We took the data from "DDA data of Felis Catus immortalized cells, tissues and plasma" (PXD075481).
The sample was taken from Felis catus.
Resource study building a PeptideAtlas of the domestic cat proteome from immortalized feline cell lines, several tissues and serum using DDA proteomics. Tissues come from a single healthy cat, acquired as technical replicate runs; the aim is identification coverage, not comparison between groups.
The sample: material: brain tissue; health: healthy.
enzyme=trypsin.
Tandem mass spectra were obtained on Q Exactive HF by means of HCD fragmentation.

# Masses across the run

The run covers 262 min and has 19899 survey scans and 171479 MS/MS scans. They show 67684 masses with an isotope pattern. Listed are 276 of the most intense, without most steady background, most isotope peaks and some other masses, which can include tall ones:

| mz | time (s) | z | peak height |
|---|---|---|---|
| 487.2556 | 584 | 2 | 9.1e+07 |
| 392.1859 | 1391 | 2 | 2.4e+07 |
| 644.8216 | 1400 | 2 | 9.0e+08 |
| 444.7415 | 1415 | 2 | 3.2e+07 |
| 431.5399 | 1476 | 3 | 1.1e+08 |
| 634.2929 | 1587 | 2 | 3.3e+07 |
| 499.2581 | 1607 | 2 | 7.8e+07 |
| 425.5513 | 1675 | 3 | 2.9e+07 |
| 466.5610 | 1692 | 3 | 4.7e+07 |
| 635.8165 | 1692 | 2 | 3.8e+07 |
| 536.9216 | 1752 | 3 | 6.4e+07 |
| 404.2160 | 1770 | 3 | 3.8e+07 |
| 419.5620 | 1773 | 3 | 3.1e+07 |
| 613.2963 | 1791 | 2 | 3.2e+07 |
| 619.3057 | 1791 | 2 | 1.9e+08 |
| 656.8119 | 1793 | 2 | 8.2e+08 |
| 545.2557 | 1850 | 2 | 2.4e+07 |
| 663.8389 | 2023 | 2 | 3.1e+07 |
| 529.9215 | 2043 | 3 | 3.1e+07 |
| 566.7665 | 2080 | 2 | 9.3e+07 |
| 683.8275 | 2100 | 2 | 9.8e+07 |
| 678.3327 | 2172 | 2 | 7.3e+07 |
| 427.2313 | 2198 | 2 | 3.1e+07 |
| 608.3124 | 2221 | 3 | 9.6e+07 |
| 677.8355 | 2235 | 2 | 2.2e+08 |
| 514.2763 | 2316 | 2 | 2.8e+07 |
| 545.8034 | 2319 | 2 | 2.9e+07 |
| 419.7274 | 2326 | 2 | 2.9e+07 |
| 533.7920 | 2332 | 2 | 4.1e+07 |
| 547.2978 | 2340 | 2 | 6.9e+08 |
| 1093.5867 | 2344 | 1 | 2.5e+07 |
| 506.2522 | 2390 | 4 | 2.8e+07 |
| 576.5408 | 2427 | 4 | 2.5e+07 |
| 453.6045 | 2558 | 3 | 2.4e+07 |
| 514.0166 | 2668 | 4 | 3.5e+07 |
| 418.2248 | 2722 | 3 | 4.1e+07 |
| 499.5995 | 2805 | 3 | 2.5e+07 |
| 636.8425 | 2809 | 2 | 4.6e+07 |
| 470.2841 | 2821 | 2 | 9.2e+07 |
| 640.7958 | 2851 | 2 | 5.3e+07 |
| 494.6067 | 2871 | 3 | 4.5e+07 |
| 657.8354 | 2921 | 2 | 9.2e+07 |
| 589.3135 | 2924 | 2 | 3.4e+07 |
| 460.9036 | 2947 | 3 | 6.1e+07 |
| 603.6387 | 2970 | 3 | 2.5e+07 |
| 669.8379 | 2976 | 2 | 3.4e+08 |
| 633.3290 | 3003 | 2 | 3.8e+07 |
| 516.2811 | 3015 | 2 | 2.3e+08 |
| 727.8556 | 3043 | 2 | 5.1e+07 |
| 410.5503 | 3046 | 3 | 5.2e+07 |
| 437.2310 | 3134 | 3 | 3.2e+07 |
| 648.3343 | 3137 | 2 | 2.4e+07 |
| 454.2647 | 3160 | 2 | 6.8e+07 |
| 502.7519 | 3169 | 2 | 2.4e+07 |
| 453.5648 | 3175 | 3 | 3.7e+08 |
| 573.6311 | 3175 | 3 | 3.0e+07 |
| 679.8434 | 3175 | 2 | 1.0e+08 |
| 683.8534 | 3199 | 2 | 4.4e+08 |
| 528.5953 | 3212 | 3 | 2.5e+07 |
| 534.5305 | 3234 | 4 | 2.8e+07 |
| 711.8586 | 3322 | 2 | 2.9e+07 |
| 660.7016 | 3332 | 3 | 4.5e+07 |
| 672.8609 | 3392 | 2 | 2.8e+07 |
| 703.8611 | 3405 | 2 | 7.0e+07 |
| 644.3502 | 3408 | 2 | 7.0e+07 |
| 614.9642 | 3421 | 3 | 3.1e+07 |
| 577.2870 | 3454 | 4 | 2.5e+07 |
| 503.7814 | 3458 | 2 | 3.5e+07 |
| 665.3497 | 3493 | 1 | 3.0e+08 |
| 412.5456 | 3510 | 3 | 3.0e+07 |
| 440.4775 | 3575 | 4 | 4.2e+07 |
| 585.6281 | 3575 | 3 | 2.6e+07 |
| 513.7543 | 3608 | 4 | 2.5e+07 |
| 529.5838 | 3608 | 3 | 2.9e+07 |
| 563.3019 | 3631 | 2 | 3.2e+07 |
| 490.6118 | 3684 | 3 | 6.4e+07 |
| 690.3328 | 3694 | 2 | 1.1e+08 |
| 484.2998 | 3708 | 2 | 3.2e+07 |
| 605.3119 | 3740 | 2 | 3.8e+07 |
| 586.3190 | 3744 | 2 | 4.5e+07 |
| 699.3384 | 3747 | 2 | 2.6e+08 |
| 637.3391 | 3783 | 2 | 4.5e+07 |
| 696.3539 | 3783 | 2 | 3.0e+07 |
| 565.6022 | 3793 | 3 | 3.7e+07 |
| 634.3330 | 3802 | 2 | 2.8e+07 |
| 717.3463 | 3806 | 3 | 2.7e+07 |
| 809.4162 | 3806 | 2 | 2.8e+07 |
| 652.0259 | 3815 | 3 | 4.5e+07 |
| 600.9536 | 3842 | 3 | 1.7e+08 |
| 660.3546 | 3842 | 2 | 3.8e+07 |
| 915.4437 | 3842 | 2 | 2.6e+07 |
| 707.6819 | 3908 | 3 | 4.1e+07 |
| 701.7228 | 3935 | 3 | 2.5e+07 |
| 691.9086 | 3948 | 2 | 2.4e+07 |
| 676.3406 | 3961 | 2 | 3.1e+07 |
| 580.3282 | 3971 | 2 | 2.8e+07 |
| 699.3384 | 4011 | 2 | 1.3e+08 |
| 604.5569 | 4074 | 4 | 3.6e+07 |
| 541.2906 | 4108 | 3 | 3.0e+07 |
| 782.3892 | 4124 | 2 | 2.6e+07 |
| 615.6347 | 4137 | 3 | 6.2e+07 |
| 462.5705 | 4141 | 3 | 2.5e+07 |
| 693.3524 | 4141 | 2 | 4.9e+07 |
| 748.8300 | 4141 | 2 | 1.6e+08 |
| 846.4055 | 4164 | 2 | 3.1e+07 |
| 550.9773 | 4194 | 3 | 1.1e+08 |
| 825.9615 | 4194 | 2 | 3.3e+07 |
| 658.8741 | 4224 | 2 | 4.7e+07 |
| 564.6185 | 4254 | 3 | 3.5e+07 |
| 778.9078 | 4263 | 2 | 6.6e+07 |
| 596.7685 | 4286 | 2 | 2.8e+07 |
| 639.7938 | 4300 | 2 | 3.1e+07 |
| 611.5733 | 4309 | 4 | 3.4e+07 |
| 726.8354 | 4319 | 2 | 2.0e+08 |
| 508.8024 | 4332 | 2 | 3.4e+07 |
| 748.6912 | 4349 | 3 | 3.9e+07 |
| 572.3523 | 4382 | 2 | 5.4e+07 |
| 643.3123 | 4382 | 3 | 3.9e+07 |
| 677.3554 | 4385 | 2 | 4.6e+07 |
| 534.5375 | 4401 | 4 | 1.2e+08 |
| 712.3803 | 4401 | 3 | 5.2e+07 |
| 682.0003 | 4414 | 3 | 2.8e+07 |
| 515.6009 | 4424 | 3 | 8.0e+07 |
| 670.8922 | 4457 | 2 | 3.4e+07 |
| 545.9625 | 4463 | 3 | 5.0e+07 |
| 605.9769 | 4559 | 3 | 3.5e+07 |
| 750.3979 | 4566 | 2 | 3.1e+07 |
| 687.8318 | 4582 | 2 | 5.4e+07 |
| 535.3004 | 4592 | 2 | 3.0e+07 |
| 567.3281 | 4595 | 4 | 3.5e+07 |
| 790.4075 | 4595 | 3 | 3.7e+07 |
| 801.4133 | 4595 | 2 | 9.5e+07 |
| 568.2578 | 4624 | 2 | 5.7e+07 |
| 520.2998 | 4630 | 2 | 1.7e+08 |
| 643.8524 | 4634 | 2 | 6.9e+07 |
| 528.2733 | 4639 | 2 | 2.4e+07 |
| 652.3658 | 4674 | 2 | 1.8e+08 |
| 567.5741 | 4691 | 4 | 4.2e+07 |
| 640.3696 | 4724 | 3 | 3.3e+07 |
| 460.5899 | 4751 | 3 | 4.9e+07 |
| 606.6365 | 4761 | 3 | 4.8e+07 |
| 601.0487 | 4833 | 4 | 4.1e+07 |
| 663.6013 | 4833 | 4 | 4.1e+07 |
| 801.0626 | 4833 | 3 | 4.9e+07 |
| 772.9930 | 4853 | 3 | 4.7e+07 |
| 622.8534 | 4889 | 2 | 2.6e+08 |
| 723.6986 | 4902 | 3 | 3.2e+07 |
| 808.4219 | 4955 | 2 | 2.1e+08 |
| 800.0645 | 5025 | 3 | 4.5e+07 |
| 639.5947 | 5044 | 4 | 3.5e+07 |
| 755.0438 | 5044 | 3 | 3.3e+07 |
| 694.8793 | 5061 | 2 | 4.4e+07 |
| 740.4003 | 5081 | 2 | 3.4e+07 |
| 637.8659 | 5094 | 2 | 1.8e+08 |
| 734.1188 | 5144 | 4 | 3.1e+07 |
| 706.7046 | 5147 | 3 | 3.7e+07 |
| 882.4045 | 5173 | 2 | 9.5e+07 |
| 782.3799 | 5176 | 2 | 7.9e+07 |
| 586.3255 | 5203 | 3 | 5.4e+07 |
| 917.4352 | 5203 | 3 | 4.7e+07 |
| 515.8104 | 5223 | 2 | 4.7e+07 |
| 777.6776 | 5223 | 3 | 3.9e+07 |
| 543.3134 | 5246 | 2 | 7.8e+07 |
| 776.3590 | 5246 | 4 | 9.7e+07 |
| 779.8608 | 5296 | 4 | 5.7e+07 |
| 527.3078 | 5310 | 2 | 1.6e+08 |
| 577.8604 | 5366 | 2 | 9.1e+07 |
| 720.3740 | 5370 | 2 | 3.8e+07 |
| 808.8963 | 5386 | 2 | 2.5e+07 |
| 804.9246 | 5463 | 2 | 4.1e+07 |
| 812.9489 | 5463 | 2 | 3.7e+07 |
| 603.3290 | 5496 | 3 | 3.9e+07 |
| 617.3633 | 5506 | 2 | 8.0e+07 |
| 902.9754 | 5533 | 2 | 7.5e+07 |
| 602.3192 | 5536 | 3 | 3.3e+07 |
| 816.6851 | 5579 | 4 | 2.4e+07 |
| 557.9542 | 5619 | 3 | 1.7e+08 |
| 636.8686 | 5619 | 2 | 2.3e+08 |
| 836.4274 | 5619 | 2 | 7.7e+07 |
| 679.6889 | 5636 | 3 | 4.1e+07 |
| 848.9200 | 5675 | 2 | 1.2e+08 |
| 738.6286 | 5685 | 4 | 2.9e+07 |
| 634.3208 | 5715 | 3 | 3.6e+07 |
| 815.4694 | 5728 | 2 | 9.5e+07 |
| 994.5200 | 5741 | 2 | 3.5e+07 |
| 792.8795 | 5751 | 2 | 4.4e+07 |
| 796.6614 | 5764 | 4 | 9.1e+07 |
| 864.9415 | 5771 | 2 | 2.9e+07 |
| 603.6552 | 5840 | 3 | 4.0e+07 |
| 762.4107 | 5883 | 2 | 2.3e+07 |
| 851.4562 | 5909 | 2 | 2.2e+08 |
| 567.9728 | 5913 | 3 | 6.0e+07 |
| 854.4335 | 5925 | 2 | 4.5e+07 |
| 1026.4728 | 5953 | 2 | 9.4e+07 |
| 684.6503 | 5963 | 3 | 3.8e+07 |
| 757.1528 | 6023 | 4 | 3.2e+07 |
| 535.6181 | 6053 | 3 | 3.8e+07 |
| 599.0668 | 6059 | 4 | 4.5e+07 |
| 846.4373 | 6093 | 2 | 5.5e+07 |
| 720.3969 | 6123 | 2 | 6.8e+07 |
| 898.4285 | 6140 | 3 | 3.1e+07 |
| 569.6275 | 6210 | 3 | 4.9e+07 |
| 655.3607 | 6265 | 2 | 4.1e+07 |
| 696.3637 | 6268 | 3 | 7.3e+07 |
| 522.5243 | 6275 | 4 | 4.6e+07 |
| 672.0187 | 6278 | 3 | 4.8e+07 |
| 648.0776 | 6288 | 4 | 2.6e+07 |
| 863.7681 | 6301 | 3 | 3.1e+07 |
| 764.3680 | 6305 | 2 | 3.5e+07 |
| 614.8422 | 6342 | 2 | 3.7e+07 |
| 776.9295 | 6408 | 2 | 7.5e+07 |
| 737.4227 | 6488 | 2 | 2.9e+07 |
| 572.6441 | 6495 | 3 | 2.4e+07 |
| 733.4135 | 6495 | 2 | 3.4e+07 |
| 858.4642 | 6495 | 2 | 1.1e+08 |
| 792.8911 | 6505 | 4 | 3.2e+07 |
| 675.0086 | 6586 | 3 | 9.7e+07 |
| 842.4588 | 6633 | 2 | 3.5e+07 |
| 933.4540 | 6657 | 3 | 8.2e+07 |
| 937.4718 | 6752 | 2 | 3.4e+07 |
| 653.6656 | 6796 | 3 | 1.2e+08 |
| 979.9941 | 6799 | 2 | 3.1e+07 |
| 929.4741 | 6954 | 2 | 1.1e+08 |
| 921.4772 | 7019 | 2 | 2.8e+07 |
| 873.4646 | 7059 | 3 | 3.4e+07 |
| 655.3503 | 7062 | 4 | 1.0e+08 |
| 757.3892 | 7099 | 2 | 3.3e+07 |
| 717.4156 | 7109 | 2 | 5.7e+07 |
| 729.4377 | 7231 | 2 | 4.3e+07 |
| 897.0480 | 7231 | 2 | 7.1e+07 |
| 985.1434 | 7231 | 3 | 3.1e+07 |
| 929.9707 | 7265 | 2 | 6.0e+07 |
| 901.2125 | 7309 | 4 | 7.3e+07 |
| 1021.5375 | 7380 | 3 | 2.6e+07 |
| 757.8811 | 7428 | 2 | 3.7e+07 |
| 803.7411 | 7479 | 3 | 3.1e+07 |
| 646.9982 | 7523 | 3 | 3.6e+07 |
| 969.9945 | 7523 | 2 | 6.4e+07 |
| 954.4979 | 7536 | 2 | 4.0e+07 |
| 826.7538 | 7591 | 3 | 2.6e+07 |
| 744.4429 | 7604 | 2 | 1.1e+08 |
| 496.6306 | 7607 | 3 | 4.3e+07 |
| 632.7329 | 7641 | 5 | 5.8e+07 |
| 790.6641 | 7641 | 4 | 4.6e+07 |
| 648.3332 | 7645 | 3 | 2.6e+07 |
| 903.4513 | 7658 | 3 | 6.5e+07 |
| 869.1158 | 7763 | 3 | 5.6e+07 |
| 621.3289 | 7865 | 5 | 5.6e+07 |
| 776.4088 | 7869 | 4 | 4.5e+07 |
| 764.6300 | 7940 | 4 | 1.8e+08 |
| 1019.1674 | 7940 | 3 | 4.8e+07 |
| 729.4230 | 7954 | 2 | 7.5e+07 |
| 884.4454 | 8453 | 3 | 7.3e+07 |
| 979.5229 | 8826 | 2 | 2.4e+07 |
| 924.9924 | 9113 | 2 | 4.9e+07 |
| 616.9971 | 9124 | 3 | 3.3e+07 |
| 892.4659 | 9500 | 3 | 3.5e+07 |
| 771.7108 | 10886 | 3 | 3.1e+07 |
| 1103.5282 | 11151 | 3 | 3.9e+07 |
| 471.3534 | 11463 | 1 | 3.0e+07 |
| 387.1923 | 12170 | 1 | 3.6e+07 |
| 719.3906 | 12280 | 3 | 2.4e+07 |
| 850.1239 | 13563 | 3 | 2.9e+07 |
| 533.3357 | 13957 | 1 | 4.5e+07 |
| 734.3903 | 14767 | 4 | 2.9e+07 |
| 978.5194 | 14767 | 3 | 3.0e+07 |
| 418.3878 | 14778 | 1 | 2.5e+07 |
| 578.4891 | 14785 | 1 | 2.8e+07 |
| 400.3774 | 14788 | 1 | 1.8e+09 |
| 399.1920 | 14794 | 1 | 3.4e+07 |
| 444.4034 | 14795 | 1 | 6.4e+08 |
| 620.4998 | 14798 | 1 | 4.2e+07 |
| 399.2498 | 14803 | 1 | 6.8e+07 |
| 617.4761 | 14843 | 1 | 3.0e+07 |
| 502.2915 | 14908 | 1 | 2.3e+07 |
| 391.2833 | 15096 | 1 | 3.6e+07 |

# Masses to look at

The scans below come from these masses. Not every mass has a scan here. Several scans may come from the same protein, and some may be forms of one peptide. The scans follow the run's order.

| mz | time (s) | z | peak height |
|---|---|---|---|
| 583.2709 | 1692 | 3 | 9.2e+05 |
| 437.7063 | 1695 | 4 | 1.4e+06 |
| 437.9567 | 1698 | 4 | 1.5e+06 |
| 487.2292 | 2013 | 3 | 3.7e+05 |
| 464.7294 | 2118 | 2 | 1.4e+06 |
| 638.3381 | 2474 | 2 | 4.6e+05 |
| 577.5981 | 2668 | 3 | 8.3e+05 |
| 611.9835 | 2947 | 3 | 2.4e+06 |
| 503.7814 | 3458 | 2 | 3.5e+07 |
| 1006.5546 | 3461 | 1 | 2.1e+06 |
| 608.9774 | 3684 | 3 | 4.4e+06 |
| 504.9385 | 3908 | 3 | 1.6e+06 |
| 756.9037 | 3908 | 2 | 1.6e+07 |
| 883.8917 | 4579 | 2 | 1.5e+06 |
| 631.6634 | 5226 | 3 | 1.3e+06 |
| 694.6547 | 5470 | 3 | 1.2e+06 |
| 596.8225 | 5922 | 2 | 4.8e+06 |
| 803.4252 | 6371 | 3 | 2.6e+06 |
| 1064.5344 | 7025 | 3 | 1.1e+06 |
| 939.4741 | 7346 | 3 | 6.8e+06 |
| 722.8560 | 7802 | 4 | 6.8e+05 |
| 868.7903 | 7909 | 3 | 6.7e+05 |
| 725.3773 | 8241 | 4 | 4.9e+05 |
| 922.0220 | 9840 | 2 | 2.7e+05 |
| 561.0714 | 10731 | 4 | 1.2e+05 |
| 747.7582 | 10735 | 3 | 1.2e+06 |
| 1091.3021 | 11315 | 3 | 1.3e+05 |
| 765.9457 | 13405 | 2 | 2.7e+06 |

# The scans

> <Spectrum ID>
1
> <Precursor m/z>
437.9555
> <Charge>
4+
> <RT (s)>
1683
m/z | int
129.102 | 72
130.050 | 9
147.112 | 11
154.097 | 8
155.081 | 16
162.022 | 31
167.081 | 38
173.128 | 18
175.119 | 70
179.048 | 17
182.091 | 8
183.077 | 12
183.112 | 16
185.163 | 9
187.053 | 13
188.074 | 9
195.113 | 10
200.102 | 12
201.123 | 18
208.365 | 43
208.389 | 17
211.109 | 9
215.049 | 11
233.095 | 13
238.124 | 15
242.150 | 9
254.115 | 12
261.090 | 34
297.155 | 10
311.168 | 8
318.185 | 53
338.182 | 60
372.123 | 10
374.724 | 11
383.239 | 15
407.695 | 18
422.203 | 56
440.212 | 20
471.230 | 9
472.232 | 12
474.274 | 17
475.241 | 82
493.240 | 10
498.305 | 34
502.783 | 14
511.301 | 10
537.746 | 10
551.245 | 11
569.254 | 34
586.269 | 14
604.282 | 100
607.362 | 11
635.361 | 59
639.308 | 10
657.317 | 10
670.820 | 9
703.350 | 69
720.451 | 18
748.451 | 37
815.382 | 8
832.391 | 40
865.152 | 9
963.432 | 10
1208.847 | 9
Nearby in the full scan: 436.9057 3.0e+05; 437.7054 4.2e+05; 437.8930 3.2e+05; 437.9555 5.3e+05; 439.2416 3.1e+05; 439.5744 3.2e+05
Hits: {"QAKEEAQMEVEHYR via the M+1 peak": 0.95}
Protein: V-type proton ATPase subunit G (ATP6V1G2, A0ABI7ZCS3)
Annotation: y1 175.119, b2-H2O 182.091, b2-NH3 183.077, b2 200.102, int(ME-CO) 233.095, y3++ 238.124, int(ME) 261.090, b3-NH3 311.168, y2 338.182, y6-H2O++ 407.695, b4-NH3 440.212, y3 475.241, b5-NH3 569.254, y4-H2O 586.269, y4 604.282, b6-H2O 639.308, b6 657.317, y5 703.350, y6 832.391, y7 963.432

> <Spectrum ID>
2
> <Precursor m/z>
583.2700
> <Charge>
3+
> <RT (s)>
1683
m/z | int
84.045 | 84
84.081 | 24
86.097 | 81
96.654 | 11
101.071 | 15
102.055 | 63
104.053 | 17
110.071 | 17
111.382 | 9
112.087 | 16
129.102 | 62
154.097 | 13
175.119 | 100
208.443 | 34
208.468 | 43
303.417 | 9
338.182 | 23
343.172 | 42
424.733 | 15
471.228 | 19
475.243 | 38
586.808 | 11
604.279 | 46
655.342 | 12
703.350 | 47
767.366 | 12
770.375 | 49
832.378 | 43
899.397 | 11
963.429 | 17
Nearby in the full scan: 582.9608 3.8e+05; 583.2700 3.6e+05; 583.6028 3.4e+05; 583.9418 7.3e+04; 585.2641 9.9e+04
Hits: {"QAKEEAQMEVEHYR": 0.99}
Protein: V-type proton ATPase subunit G (ATP6V1G2, A0ABI7ZCS3)
Annotation: imm. E-H2O 84.045, imm. K-NH3 84.081, a1 101.071, imm. E 102.055, imm. M 104.053, imm. H 110.071, imm. R-NH3 112.087, y1 175.119, y2 338.182, y5-H2O++ 343.172, y3 475.243, y4 604.279, y5 703.350, b7-H2O 767.366, y6 832.378, b8-NH3 899.397, y7 963.429

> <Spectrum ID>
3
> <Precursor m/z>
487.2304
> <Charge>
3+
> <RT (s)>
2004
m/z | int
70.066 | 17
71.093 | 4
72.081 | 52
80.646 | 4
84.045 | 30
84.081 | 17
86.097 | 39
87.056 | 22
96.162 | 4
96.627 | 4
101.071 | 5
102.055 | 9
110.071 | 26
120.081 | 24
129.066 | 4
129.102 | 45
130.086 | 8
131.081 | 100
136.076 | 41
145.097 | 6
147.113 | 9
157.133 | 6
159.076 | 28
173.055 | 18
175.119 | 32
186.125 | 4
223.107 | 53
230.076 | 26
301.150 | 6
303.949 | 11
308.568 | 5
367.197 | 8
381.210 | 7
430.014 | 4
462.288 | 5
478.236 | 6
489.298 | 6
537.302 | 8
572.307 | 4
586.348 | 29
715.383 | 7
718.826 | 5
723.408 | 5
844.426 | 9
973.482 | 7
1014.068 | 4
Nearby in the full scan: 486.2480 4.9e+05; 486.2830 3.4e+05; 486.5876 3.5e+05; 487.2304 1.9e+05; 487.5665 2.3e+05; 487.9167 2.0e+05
Hits: {"SADGGVEEEPWKR": 0.99}
Protein: Amino acid transporter (SLC1A2, Q9BDJ1)
Annotation: imm. P 70.066, imm. V 72.081, imm. E-H2O 84.045, imm. K-NH3 84.081, imm. E 102.055, a2 131.081, b2 159.076, y1 175.119, int(DGG) 230.076, y7-H2O++ 478.236, y3 489.298, y4 586.348, y5 715.383, y6 844.426, y7 973.482

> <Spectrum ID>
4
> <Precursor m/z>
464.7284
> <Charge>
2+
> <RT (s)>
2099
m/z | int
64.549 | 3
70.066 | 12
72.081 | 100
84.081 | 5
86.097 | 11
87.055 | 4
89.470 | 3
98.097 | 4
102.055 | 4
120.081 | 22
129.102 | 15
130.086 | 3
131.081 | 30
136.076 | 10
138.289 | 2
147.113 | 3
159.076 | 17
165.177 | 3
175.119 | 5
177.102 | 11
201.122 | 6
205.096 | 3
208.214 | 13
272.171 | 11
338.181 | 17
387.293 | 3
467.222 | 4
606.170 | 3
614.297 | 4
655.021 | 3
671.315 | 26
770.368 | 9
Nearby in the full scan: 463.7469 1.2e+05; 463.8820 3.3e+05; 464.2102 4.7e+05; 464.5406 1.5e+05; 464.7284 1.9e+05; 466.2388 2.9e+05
Hits: {"SAVGFEYR": 0.99}
Protein: SH3 domain-containing protein (CTTN, A0ABI8AHT1)
Annotation: imm. V 72.081, imm. E 102.055, imm. F 120.081, a2 131.081, imm. Y 136.076, b2 159.076, y1 175.119, int(GF-CO) 177.102, int(GF) 205.096, y2 338.181, y3 467.222, y4 614.297, y5 671.315, y6 770.368

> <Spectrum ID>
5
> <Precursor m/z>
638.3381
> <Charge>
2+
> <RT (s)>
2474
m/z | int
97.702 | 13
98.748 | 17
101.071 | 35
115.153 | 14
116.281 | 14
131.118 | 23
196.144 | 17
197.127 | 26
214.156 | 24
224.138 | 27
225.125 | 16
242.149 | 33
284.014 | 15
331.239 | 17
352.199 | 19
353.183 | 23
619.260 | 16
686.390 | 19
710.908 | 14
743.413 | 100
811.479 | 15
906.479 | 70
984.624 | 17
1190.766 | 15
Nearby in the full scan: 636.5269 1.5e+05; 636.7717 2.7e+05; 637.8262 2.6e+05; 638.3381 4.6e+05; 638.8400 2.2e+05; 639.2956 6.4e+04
Hits: {"QLQYGGAVGAVGR": 0.90}
Protein: Toll interacting protein (TOLLIP, A0ABI7W756)
Annotation: a1 101.071, a2 214.156, b2-H2O 224.138, b2-NH3 225.125, b2 242.149, b3-H2O 352.199, b3-NH3 353.183, y8 686.390, y9 743.413, y10 906.479

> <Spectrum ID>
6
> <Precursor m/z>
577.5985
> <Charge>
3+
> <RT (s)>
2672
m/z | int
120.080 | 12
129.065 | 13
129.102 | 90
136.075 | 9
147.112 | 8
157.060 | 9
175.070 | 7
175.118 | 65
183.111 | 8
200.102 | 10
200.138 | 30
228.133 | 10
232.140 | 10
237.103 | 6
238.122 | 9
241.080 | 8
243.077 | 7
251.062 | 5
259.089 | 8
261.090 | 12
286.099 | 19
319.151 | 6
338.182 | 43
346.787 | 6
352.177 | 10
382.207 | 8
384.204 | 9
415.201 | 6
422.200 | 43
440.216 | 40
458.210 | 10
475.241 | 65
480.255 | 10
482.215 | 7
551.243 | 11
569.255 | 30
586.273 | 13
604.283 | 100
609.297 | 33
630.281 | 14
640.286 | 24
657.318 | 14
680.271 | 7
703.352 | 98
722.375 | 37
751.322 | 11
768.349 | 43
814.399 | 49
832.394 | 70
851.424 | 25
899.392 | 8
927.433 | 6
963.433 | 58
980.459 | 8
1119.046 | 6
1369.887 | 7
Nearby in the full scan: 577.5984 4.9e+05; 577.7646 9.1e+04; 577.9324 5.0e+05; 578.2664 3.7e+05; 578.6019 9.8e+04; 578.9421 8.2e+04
Relative to scan 2, this peptide measures about 17.01 Da lighter. Shared peaks include that scan's y1, y2, y3, y4, y5, y6 and y7.
Hits: {"[-17.0265]-QAKEEAQMEVEHYR": 0.99}
Protein: V-type proton ATPase subunit G (ATP6V1G2, A0ABI7ZCS3)
Annotation: imm. Y 136.075, y1 175.118, int(AQ) 200.102, int(AK) 200.138, y3++ 238.122, int(ME-H2O) 243.077, int(ME) 261.090, y2 338.182, y5++ 352.177, b4-H2O 422.200, b4 440.216, y3-NH3 458.210, y3 475.241, y7++ 482.215, b5-H2O 551.243, b5 569.255, y4-H2O 586.273, y4 604.283, b6 640.286, y5 703.352, b7-NH3 751.322, b7 768.349, y6 832.394, b8 899.392, y7 963.433

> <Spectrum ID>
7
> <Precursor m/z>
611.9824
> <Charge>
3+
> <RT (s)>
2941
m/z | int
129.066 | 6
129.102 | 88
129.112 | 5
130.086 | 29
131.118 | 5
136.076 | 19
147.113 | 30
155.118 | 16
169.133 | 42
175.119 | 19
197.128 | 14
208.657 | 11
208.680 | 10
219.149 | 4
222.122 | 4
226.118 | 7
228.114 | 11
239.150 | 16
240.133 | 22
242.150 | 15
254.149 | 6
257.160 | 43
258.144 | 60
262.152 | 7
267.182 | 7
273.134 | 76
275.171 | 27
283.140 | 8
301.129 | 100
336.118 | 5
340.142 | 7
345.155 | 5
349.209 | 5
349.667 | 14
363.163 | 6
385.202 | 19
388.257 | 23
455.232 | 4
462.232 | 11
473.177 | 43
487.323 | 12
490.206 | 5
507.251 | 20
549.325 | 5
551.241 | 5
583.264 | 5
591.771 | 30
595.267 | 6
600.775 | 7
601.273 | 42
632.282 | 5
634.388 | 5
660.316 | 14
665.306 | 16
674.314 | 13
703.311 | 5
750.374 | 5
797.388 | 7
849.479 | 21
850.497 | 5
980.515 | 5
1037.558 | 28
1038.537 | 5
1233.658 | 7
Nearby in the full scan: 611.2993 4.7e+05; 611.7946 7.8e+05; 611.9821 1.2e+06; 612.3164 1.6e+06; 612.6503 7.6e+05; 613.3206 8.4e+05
Hits: {"HYGDKPVGMGGTFVIQK": 0.99}
Protein: Chromosome 11 open reading frame 54 (CD1H11orf54, A0ABI7XIT2)
Annotation: y1-H2O 129.102, y1-NH3 130.086, imm. Y 136.076, y1 147.113, int(PV-CO) 169.133, int(PV) 197.128, int(IQ) 242.150, int(PVG) 254.149, y2-H2O 257.160, y2-NH3 258.144, a2 273.134, y2 275.171, b2 301.129, int(YGD) 336.118, b3-H2O 340.142, b6++ 349.667, int(GGTF) 363.163, y3 388.257, b4 473.177, y4 487.323, b5-H2O 583.264, b12-H2O++ 591.771, b12++ 600.775, b5 601.273, y5 634.388, b13-H2O++ 665.306, b13++ 674.314, b7 797.388, y8 849.479, y9 980.515, y10 1037.558, y12 1233.658

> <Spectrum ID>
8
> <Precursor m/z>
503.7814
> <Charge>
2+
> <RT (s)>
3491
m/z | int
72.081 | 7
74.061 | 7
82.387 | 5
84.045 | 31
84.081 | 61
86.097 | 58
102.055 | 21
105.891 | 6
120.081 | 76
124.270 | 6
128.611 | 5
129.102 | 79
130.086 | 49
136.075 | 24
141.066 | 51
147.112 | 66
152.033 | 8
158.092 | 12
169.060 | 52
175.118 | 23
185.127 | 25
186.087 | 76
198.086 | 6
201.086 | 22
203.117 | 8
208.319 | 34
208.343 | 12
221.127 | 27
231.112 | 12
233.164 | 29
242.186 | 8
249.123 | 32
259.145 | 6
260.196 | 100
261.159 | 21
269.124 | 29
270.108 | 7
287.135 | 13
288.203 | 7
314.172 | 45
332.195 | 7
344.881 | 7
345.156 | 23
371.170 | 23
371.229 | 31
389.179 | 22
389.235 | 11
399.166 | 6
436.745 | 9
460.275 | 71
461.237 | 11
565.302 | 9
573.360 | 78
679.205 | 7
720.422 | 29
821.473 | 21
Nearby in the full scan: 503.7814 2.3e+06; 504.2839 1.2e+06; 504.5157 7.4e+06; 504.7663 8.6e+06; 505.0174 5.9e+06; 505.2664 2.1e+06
Hits: {"ANTFIAELK": 0.99}
Protein: Malate dehydrogenase, mitochondrial (MDH2, K0J107)
Annotation: imm. T 74.061, imm. E-H2O 84.045, imm. K-NH3 84.081, imm. L/I 86.097, imm. E 102.055, imm. F 120.081, y1-H2O 129.102, y1-NH3 130.086, y1 147.112, a2 158.092, b2-NH3 169.060, int(IA) 185.127, b2 186.087, int(AE) 201.086, int(TF-CO) 221.127, int(TF-H2O) 231.112, int(FI-CO) 233.164, y2-H2O 242.186, int(TF) 249.123, y2 260.196, int(FI) 261.159, b3-H2O 269.124, b3-NH3 270.108, b3 287.135, int(IAE) 314.172, int(FIA) 332.195, y3-H2O 371.229, y3 389.235, y4 460.275, int(FIAE) 461.237, y5 573.360, y6 720.422, y7 821.473

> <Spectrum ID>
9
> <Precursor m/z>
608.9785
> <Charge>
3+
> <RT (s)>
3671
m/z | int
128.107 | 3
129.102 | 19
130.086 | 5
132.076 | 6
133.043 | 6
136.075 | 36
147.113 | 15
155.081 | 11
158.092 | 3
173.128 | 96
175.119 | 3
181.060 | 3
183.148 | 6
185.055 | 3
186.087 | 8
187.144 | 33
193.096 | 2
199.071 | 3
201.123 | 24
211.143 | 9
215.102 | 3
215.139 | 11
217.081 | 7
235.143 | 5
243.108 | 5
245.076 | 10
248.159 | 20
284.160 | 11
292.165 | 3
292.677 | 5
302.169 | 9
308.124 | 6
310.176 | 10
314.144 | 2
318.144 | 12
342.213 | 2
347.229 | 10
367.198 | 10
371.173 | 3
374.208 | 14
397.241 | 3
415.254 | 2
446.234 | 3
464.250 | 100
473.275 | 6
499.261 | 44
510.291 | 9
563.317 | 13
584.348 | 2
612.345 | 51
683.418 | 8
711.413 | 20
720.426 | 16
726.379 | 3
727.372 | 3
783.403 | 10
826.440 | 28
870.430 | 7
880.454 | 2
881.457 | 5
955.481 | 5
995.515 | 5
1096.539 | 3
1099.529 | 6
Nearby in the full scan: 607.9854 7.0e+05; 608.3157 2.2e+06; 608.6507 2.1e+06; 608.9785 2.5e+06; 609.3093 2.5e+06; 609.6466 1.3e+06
Hits: {"AGRVDLVDESGYVPGYK": 0.99}
Protein: Tubulin polymerization promoting protein (TPPP, A0ABI7VPM0)
Annotation: y1-H2O 129.102, y1-NH3 130.086, imm. Y 136.075, y1 147.113, int(PG) 155.081, int(ES-H2O) 199.071, int(VD) 215.102, int(ES) 217.081, int(DE) 245.076, y2-H2O 292.165, int(SGY) 308.124, y2 310.176, int(PGY) 318.144, y3 367.198, y4 464.250, b5 499.261, y5 563.317, a6 584.348, b6 612.345, a7 683.418, b7 711.413, y6 726.379, y7 783.403, b8 826.440, y8 870.430, b9 955.481, b11 1099.529

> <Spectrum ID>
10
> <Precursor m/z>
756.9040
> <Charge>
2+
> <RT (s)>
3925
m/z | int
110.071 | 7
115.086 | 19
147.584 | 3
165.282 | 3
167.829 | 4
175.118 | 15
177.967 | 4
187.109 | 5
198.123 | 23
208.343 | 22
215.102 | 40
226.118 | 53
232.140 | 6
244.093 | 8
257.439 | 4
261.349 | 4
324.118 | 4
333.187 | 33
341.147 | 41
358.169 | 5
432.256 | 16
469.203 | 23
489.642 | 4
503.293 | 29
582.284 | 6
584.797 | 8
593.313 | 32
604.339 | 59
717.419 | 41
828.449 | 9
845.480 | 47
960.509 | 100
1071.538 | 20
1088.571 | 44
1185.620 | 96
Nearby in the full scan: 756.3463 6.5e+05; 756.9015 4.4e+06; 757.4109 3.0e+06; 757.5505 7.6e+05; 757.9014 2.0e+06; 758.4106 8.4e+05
Hits: {"VDLPQDQLTAVTGR": 0.99}
Protein: Malate dehydrogenase, mitochondrial (MDH2, K0J107)
Annotation: y1 175.118, a2 187.109, int(PQ-CO) 198.123, b2 215.102, int(PQ) 226.118, y2 232.140, int(QD) 244.093, y3 333.187, int(PQD) 341.147, y4 432.256, int(PQDQ) 469.203, y5 503.293, int(PQDQL) 582.284, y11-NH3++ 584.797, y11++ 593.313, y6 604.339, y7 717.419, y8-NH3 828.449, y8 845.480, y9 960.509, y10-NH3 1071.538, y10 1088.571, y11 1185.620

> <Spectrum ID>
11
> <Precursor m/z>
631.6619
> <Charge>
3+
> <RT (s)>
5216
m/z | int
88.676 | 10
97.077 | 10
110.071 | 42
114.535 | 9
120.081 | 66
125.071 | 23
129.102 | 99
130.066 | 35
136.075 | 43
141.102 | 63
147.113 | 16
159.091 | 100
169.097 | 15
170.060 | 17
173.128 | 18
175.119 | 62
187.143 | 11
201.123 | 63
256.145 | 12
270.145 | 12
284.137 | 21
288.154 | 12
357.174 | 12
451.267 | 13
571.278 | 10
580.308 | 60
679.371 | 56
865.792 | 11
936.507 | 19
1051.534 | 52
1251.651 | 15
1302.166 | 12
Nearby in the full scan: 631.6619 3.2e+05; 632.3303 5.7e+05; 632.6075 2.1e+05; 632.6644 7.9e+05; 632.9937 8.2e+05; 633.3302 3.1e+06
Hits: {"APWSSLSIDEKVELYR": 0.99}
Protein: Cytochrome c oxidase subunit 4 (COX4I1, A0ABI7WGZ5)
Annotation: imm. Y 136.075, a2 141.102, imm. W 159.091, b2 169.097, int(SL-CO) 173.128, y1 175.119, int(SL) 201.123, int(PW-CO) 256.145, int(SSL-H2O) 270.145, int(PW) 284.137, int(SSL) 288.154, y3 451.267, y4 580.308, y5 679.371, y7 936.507, y8 1051.534, y10 1251.651

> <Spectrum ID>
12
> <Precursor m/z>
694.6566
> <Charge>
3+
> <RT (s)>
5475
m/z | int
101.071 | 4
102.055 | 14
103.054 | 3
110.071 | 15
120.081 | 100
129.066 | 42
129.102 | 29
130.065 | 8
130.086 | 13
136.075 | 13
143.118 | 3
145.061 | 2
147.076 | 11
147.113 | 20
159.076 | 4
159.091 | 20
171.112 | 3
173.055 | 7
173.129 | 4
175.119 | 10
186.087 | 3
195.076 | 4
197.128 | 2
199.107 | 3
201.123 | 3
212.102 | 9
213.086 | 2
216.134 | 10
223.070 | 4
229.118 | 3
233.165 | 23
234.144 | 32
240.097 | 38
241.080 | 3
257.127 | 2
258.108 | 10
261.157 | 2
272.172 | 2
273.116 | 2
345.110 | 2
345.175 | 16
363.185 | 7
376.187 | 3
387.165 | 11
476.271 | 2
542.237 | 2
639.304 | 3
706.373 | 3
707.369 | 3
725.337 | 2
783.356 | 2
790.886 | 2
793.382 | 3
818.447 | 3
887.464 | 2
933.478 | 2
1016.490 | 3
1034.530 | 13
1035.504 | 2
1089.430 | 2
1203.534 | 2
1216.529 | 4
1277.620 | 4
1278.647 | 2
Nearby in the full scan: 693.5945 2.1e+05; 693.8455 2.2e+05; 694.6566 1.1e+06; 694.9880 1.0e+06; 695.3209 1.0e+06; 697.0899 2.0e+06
Hits: {"EQFLDGDGWTDRWIESK": 0.99}
Protein: Calreticulin (CALR, A0ABI8ARZ6)
Annotation: imm. Q 101.071, a1 102.055, imm. F 120.081, y1-H2O 129.102, y1-NH3 130.086, int(DG-CO) 145.061, y1 147.113, imm. W 159.091, int(DG) 173.055, int(LD-CO) 201.123, y2-H2O 216.134, int(LD) 229.118, int(FL-CO) 233.165, y2 234.144, b2-H2O 240.097, b2-NH3 241.080, b2 258.108, int(FL) 261.157, y3-H2O 345.175, y3 363.185, int(FLD) 376.187, b3-H2O 387.165, y4 476.271, y12++ 725.337, y6 818.447, y7 933.478, y8 1034.530, y10 1277.620

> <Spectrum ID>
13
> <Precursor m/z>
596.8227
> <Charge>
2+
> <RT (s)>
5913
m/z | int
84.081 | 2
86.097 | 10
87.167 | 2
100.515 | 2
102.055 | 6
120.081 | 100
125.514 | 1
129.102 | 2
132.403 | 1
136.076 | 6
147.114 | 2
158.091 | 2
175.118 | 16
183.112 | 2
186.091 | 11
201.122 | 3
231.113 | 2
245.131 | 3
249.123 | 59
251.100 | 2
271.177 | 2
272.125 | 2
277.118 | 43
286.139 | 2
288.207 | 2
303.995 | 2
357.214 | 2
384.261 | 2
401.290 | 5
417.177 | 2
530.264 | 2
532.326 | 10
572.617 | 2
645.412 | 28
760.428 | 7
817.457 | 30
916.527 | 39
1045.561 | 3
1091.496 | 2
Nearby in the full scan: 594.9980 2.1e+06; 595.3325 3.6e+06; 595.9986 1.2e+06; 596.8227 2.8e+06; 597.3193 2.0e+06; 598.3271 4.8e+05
Hits: {"FEVGDIMLIR": 0.99}
Protein: Purine nucleoside phosphorylase (PNP, A0ABI7XWD4)
Annotation: imm. L/I 86.097, imm. E 102.055, imm. F 120.081, y1-NH3 158.091, y1 175.118, int(IM) 245.131, a2 249.123, y2-NH3 271.177, int(VGD) 272.125, b2 277.118, int(EVG) 286.139, y2 288.207, y3-NH3 384.261, y3 401.290, int(GDIM) 417.177, y4 532.326, y5 645.412, y6 760.428, y7 817.457, y8 916.527, y9 1045.561

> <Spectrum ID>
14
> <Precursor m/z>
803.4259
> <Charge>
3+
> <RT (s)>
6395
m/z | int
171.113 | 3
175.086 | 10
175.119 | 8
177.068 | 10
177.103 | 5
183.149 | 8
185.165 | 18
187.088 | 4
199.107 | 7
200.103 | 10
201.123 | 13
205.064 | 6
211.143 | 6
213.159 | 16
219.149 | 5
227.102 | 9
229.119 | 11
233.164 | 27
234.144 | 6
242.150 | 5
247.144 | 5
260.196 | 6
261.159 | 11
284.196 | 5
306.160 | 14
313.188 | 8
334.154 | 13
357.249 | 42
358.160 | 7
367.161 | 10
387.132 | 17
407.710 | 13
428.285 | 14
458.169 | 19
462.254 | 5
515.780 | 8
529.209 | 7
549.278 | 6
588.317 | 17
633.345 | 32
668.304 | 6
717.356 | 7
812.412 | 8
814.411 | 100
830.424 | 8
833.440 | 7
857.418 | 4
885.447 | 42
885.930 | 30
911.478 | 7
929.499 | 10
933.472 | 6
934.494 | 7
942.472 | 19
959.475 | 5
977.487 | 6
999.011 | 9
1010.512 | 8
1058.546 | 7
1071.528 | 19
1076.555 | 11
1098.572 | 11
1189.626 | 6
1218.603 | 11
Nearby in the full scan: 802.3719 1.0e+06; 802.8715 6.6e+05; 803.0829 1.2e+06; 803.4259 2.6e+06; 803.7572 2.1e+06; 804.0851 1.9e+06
Hits: {"VLAQLLGMVCDVRPQVHPNYR": 0.99}
Protein: V-type proton ATPase subunit G (ATP6V1G2, A0ABI7ZCS3)
Annotation: y1 175.119, a2 185.165, b2 213.159, b3 284.196, int(LAQ) 313.188, y4 549.278, y10++ 633.345, y14++ 857.418, y15++ 885.930, y16-H2O++ 933.472, y16++ 942.472, y17++ 999.011, y8 1010.512

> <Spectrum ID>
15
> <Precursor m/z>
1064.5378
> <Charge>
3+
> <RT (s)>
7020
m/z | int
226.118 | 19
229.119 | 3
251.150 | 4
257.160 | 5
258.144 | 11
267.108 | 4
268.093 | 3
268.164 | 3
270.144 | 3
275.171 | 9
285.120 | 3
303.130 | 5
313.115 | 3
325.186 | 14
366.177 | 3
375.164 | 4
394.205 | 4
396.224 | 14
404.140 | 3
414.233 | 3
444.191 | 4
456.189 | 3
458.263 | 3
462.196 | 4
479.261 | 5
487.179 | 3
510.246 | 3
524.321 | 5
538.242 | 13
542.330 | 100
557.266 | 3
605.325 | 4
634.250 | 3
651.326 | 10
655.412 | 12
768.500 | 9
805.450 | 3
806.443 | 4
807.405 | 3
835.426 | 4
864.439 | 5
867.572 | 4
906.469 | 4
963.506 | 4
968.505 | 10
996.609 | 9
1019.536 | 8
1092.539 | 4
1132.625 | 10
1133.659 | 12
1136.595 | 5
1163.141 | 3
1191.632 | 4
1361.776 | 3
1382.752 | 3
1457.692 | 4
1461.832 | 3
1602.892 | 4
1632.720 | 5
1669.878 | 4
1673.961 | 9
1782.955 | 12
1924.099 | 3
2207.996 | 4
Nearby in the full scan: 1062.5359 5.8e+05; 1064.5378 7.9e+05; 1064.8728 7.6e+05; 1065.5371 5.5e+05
Hits: {"SQSSN[+0.9840]DTFPTAMHIAAAVEVHEVLLPGLQK": 0.70, "SQSSNDTFPTAMHIAAAVEVHEVLLPGLQK via the M+1 peak": 0.20}
A deamidated peptide is hard to tell from a heavier isotope of the unmodified one.
Protein: Fumarate hydratase, mitochondrial (FH, A0ABI7WHS5)
Annotation for the first candidate: int(VE) 229.119, int(HI) 251.150, y2-H2O 257.160, y2-NH3 258.144, int(HE) 267.108, int(LPG) 268.164, int(PTA) 270.144, y2 275.171, b3-H2O 285.120, b3 303.130, int(EVH) 366.177, int(PGLQ) 396.224, int(HEVL) 479.261, b5-H2O 487.179, int(PTAMH) 538.242, y5 542.330, int(PTAMHI) 651.326, y6 655.412, y7 768.500, y8 867.572, y9 996.609, y10 1133.659, y12 1361.776, y16 1673.961, y18 1924.099

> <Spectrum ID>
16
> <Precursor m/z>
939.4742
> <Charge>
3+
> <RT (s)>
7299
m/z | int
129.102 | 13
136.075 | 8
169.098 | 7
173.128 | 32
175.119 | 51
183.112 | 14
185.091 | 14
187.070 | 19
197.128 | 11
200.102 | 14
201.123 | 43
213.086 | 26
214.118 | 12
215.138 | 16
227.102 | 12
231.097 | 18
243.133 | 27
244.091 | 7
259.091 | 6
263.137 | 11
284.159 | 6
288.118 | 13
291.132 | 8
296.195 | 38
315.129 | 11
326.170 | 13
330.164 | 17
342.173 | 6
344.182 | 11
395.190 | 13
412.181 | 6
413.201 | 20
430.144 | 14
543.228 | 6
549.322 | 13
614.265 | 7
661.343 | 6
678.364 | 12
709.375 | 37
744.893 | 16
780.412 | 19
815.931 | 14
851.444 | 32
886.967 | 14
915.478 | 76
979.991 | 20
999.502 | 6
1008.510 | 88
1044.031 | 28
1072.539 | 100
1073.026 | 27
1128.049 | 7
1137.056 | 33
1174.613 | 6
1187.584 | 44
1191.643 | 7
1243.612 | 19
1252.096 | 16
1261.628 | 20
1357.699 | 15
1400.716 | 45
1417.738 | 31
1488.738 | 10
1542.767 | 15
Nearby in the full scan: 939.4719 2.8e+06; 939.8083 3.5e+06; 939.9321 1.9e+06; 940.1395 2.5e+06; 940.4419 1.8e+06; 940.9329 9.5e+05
Hits: {"LSLETEGAGEGAAAAAPELSALEEAFRR": 0.99}
Protein: Tubulin polymerization promoting protein (TPPP, A0ABI7VPM0)
Annotation: int(AP) 169.098, a2 173.128, y1 175.119, b2-H2O 183.112, int(EG) 187.070, int(GAA) 200.102, b2 201.123, int(ET-H2O) 213.086, int(AAA) 214.118, int(LE-CO) 215.138, int(PE) 227.102, int(ET) 231.097, int(LE) 243.133, int(GEG) 244.091, int(EE) 259.091, int(TEG) 288.118, b3-H2O 296.195, int(EGAG) 315.129, int(LET-H2O) 326.170, int(SLE) 330.164, int(LET) 344.182, y4 549.322, y5-NH3 661.343, y5 678.364, y12++ 709.375, y13++ 744.893, y14++ 780.412, y15++ 815.931, y16++ 851.444, y17++ 886.967, y18++ 915.478, y19++ 979.991, y20-H2O++ 999.502, y20++ 1008.510, y21++ 1044.031, y22++ 1072.539, y23-H2O++ 1128.049, y23++ 1137.056, y10-NH3 1174.613, y24++ 1187.584, y10 1191.643, y25++ 1252.096, y12-NH3 1400.716, y12 1417.738

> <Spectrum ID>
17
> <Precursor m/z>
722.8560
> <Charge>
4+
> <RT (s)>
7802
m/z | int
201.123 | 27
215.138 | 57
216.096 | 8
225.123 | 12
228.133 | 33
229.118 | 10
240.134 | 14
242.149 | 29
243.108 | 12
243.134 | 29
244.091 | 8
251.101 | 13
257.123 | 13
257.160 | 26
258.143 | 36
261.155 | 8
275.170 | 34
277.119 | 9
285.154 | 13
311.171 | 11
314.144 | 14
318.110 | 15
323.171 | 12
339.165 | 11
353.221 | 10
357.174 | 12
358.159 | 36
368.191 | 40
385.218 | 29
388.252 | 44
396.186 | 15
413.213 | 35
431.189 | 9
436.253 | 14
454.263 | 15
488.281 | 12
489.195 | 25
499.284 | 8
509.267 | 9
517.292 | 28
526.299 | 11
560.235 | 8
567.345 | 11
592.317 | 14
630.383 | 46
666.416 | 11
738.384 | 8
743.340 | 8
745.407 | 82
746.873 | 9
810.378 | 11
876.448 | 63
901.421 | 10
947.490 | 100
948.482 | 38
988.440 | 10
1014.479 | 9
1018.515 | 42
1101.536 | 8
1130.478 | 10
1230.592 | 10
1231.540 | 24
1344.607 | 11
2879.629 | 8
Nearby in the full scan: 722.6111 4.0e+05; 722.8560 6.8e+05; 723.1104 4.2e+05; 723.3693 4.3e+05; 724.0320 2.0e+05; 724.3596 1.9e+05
Hits: {"AGQGVLTEEEEKELEN[+0.9840]LAAMDLELQK": 0.50, "AGQGVLTEEEEKELENLAAMDLELQK via the M+1 peak": 0.35}
A deamidated peptide is hard to tell from a heavier isotope of the unmodified one.
Protein: Secretogranin-1 (CHGB, A0ABI7X7Z4)
Annotation for the first candidate: int(N[+0.9840]L-CO) 201.123, int(LT) 215.138, int(EL-H2O) 225.123, int(N[+0.9840]L) 229.118, int(LQ) 242.149, int(GQG) 243.108, int(EL) 243.134, b3 257.123, y2-H2O 257.160, y2-NH3 258.143, y2 275.170, int(QGV) 285.154, b4 314.144, int(AMD) 318.110, int(LEN[+0.9840]) 358.159, a5 385.218, y3 388.252, b5-NH3 396.186, b5 413.213, y4-H2O 499.284, b6-NH3 509.267, y4 517.292, b6 526.299, y5 630.383, b8-H2O 738.384, y6 745.407, y7 876.448, y8 947.490, b10 1014.479, y9 1018.515

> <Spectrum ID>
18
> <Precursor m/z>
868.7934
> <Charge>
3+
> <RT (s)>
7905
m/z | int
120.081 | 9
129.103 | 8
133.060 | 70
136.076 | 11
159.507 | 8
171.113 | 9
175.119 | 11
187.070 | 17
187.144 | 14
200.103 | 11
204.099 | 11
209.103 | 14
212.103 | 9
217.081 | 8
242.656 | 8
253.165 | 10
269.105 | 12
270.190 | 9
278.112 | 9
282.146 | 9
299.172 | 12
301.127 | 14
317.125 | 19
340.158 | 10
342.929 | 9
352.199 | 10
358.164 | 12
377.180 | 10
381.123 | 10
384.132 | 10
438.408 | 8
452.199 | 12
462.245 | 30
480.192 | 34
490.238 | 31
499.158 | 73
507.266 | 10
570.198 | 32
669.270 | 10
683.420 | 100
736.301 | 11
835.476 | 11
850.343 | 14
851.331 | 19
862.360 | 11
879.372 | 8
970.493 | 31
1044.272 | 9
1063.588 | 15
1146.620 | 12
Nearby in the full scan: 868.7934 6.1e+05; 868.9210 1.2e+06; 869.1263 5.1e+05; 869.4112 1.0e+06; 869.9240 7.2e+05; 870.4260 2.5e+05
Hits: {"LRPNPGSLLDTIEDLGDDPALNLR": 0.90}
Protein: Receptor expression-enhancing protein (REEP2, A0ABI7YS63)
Annotation: y1 175.119, b2-NH3 253.165, b2 270.190, int(ALN) 299.172, y6 683.420, b8 835.476, y9 970.493, b10 1063.588, b11-H2O 1146.620

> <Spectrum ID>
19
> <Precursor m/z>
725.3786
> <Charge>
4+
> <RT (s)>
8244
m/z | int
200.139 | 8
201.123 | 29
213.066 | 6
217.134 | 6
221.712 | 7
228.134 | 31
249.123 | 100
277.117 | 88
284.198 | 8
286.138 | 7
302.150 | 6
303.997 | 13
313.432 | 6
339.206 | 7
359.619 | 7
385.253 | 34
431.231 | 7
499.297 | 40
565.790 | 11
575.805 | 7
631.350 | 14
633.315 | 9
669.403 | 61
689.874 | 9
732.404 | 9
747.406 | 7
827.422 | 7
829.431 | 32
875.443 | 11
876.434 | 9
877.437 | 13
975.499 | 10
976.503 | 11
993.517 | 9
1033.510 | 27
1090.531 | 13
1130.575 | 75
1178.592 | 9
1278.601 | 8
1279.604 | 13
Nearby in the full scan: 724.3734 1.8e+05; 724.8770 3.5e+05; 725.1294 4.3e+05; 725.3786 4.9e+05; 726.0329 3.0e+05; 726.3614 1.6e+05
Hits: {"FEVGDIMLIRDHINLPGFC[+57.0215]GLNPLR via the M+2 peak": 0.85}
Protein: Purine nucleoside phosphorylase (PNP, A0ABI7XWD4)
Annotation: int(IN-CO) 200.139, int(IN) 228.134, a2 249.123, b2 277.117, int(EVG) 286.138, int(PGF) 302.150, y3 385.253, y4 499.297, y10++ 565.790, y6 669.403, b14++ 827.422, y7 829.431, b15-NH3++ 875.443, y8 976.503, y10 1130.575

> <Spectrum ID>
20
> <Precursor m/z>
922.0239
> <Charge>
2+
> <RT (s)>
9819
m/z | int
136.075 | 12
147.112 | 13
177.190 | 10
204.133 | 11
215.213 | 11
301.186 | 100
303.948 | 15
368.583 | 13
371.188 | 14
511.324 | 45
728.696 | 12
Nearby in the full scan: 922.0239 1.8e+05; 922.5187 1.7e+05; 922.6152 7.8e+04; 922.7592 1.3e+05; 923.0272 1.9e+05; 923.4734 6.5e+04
Hits: {"LEQFVSILMASIPLPGK": 0.90}
Protein: Purine nucleoside phosphorylase (PNP, A0ABI7XWD4)
Annotation: y1 147.112, y2 204.133, y3 301.186, b3 371.188, y5 511.324

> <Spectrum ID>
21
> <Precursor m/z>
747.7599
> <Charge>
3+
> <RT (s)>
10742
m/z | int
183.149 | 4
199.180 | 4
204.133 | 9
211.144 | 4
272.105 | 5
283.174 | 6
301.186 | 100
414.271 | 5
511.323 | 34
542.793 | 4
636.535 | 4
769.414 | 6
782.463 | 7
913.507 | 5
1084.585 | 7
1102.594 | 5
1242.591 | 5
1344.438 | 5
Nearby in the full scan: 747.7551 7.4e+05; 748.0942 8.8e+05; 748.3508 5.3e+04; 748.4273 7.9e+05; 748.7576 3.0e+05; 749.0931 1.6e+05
Compared with scan 20, this peptide measures about 398.22 Da heavier. The peaks in common include scan 20's y2, y3 and y5. Moved by the same mass: that scan's b3 to 769.414 (b7 here).
Hits: {"AAQKLEQFVSILMASIPLPGK": 0.90}
Protein: Purine nucleoside phosphorylase (PNP, A0ABI7XWD4)
Annotation: int(IP-CO) 183.149, y2 204.133, int(IP) 211.144, y3-H2O 283.174, y3 301.186, y4 414.271, y5 511.323, b10-H2O++ 542.793, b7 769.414, y8 782.463, y9 913.507, b10-H2O 1084.585, b10 1102.594

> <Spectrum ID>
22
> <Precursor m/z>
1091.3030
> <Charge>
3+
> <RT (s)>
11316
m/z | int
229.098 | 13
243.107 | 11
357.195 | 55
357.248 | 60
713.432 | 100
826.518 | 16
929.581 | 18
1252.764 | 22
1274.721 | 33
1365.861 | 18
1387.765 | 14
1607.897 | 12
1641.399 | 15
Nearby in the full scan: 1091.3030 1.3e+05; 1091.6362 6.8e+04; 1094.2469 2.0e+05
Hits: {"KLVLSGFLASEEIYINQLEALLLPMKPLK via the M+1 peak": 0.80, "KLVLSGFLASEEIYIN[+0.9840]QLEALLLPMKPLK": 0.05}
A deamidated peptide is hard to tell from a heavier isotope of the unmodified one.
Protein: Active breakpoint cluster region-related protein (ABR, A0ABI8ANQ3)
Annotation for the first candidate: int(PM) 229.098, int(NQ) 243.107, int(PMK) 357.195, y3 357.248, y6 713.432, y7 826.518, b9 929.581, y11 1252.764, y12 1365.861, b13 1387.765

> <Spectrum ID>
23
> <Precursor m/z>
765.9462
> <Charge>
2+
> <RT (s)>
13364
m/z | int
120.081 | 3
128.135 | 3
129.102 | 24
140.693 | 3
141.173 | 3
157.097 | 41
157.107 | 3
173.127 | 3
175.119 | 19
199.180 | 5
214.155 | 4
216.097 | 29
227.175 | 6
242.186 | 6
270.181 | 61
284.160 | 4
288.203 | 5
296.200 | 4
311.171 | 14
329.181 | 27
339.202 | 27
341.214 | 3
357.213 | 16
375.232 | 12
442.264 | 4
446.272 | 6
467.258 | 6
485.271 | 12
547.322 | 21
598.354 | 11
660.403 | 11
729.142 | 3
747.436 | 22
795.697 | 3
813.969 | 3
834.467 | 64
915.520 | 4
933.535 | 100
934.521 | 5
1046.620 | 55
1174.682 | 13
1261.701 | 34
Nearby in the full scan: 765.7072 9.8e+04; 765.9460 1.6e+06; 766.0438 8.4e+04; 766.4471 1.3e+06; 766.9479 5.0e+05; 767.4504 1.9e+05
Hits: unidentified

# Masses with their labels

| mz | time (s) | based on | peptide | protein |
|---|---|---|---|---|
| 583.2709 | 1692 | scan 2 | QAKEEAQMEVEHYR | ATP6V1G2 |
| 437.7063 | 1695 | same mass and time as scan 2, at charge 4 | QAKEEAQMEVEHYR | ATP6V1G2 |
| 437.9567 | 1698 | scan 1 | QAKEEAQMEVEHYR via the M+1 peak | ATP6V1G2 |
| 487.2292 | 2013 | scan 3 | SADGGVEEEPWKR | SLC1A2 |
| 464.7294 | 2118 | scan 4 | SAVGFEYR | CTTN |
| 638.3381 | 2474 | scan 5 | QLQYGGAVGAVGR | TOLLIP |
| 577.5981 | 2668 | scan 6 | [-17.0265]-QAKEEAQMEVEHYR | ATP6V1G2 |
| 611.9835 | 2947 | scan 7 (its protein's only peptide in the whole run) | HYGDKPVGMGGTFVIQK | CD1H11orf54 (rests on one peptide) |
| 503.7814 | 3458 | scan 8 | ANTFIAELK | MDH2 |
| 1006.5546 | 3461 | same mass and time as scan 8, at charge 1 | ANTFIAELK | MDH2 |
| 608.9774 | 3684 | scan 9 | AGRVDLVDESGYVPGYK | TPPP |
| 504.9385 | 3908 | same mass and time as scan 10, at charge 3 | VDLPQDQLTAVTGR | MDH2 |
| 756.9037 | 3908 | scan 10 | VDLPQDQLTAVTGR | MDH2 |
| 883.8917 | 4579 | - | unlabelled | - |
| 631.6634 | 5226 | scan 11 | APWSSLSIDEKVELYR | COX4I1 |
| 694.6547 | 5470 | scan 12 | EQFLDGDGWTDRWIESK | CALR |
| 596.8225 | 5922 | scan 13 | FEVGDIMLIR | PNP |
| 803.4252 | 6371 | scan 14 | VLAQLLGMVCDVRPQVHPNYR | ATP6V1G2 |
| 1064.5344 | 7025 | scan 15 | SQSSN[+0.9840]DTFPTAMHIAAAVEVHEVLLPGLQK (uncertain) | Fumarate hydratase, mitochondrial (A0ABI7WHS5) |
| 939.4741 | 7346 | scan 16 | LSLETEGAGEGAAAAAPELSALEEAFRR | TPPP |
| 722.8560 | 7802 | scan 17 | AGQGVLTEEEEKELEN[+0.9840]LAAMDLELQK (uncertain) | CHGB |
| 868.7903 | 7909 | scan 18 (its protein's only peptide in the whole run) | LRPNPGSLLDTIEDLGDDPALNLR | REEP2 (rests on one peptide) |
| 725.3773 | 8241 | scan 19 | FEVGDIMLIRDHINLPGFC[+57.0215]GLNPLR via the M+2 peak | PNP |
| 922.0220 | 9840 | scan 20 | LEQFVSILMASIPLPGK | PNP |
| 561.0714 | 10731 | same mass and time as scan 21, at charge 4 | AAQKLEQFVSILMASIPLPGK | PNP |
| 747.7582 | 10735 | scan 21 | AAQKLEQFVSILMASIPLPGK | PNP |
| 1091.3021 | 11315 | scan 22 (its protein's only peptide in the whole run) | KLVLSGFLASEEIYINQLEALLLPMKPLK via the M+1 peak (uncertain) | ABR (rests on one peptide) |
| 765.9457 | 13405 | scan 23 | unlabelled | - |

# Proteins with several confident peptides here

- Scans 1, 2, 6 and 14: 2 peptides of V-type proton ATPase subunit G (ATP6V1G2, A0ABI7ZCS3). These scans cover residues 75-88 and 135-155 of its 158 residues.
- Scans 8 and 10: 2 peptides of Malate dehydrogenase, mitochondrial (MDH2, K0J107). These scans cover residues 177-185 and 216-229 of its 338 residues.
- Scans 9 and 16: 2 peptides of Tubulin polymerization promoting protein (TPPP, A0ABI7VPM0). These scans cover residues 56-83 and 216-232 of its 245 residues.
- Scans 13, 19, 20 and 21: 4 peptides of Purine nucleoside phosphorylase (PNP, A0ABI7XWD4). These scans cover residues 138-162 and 281-301 of its 303 residues.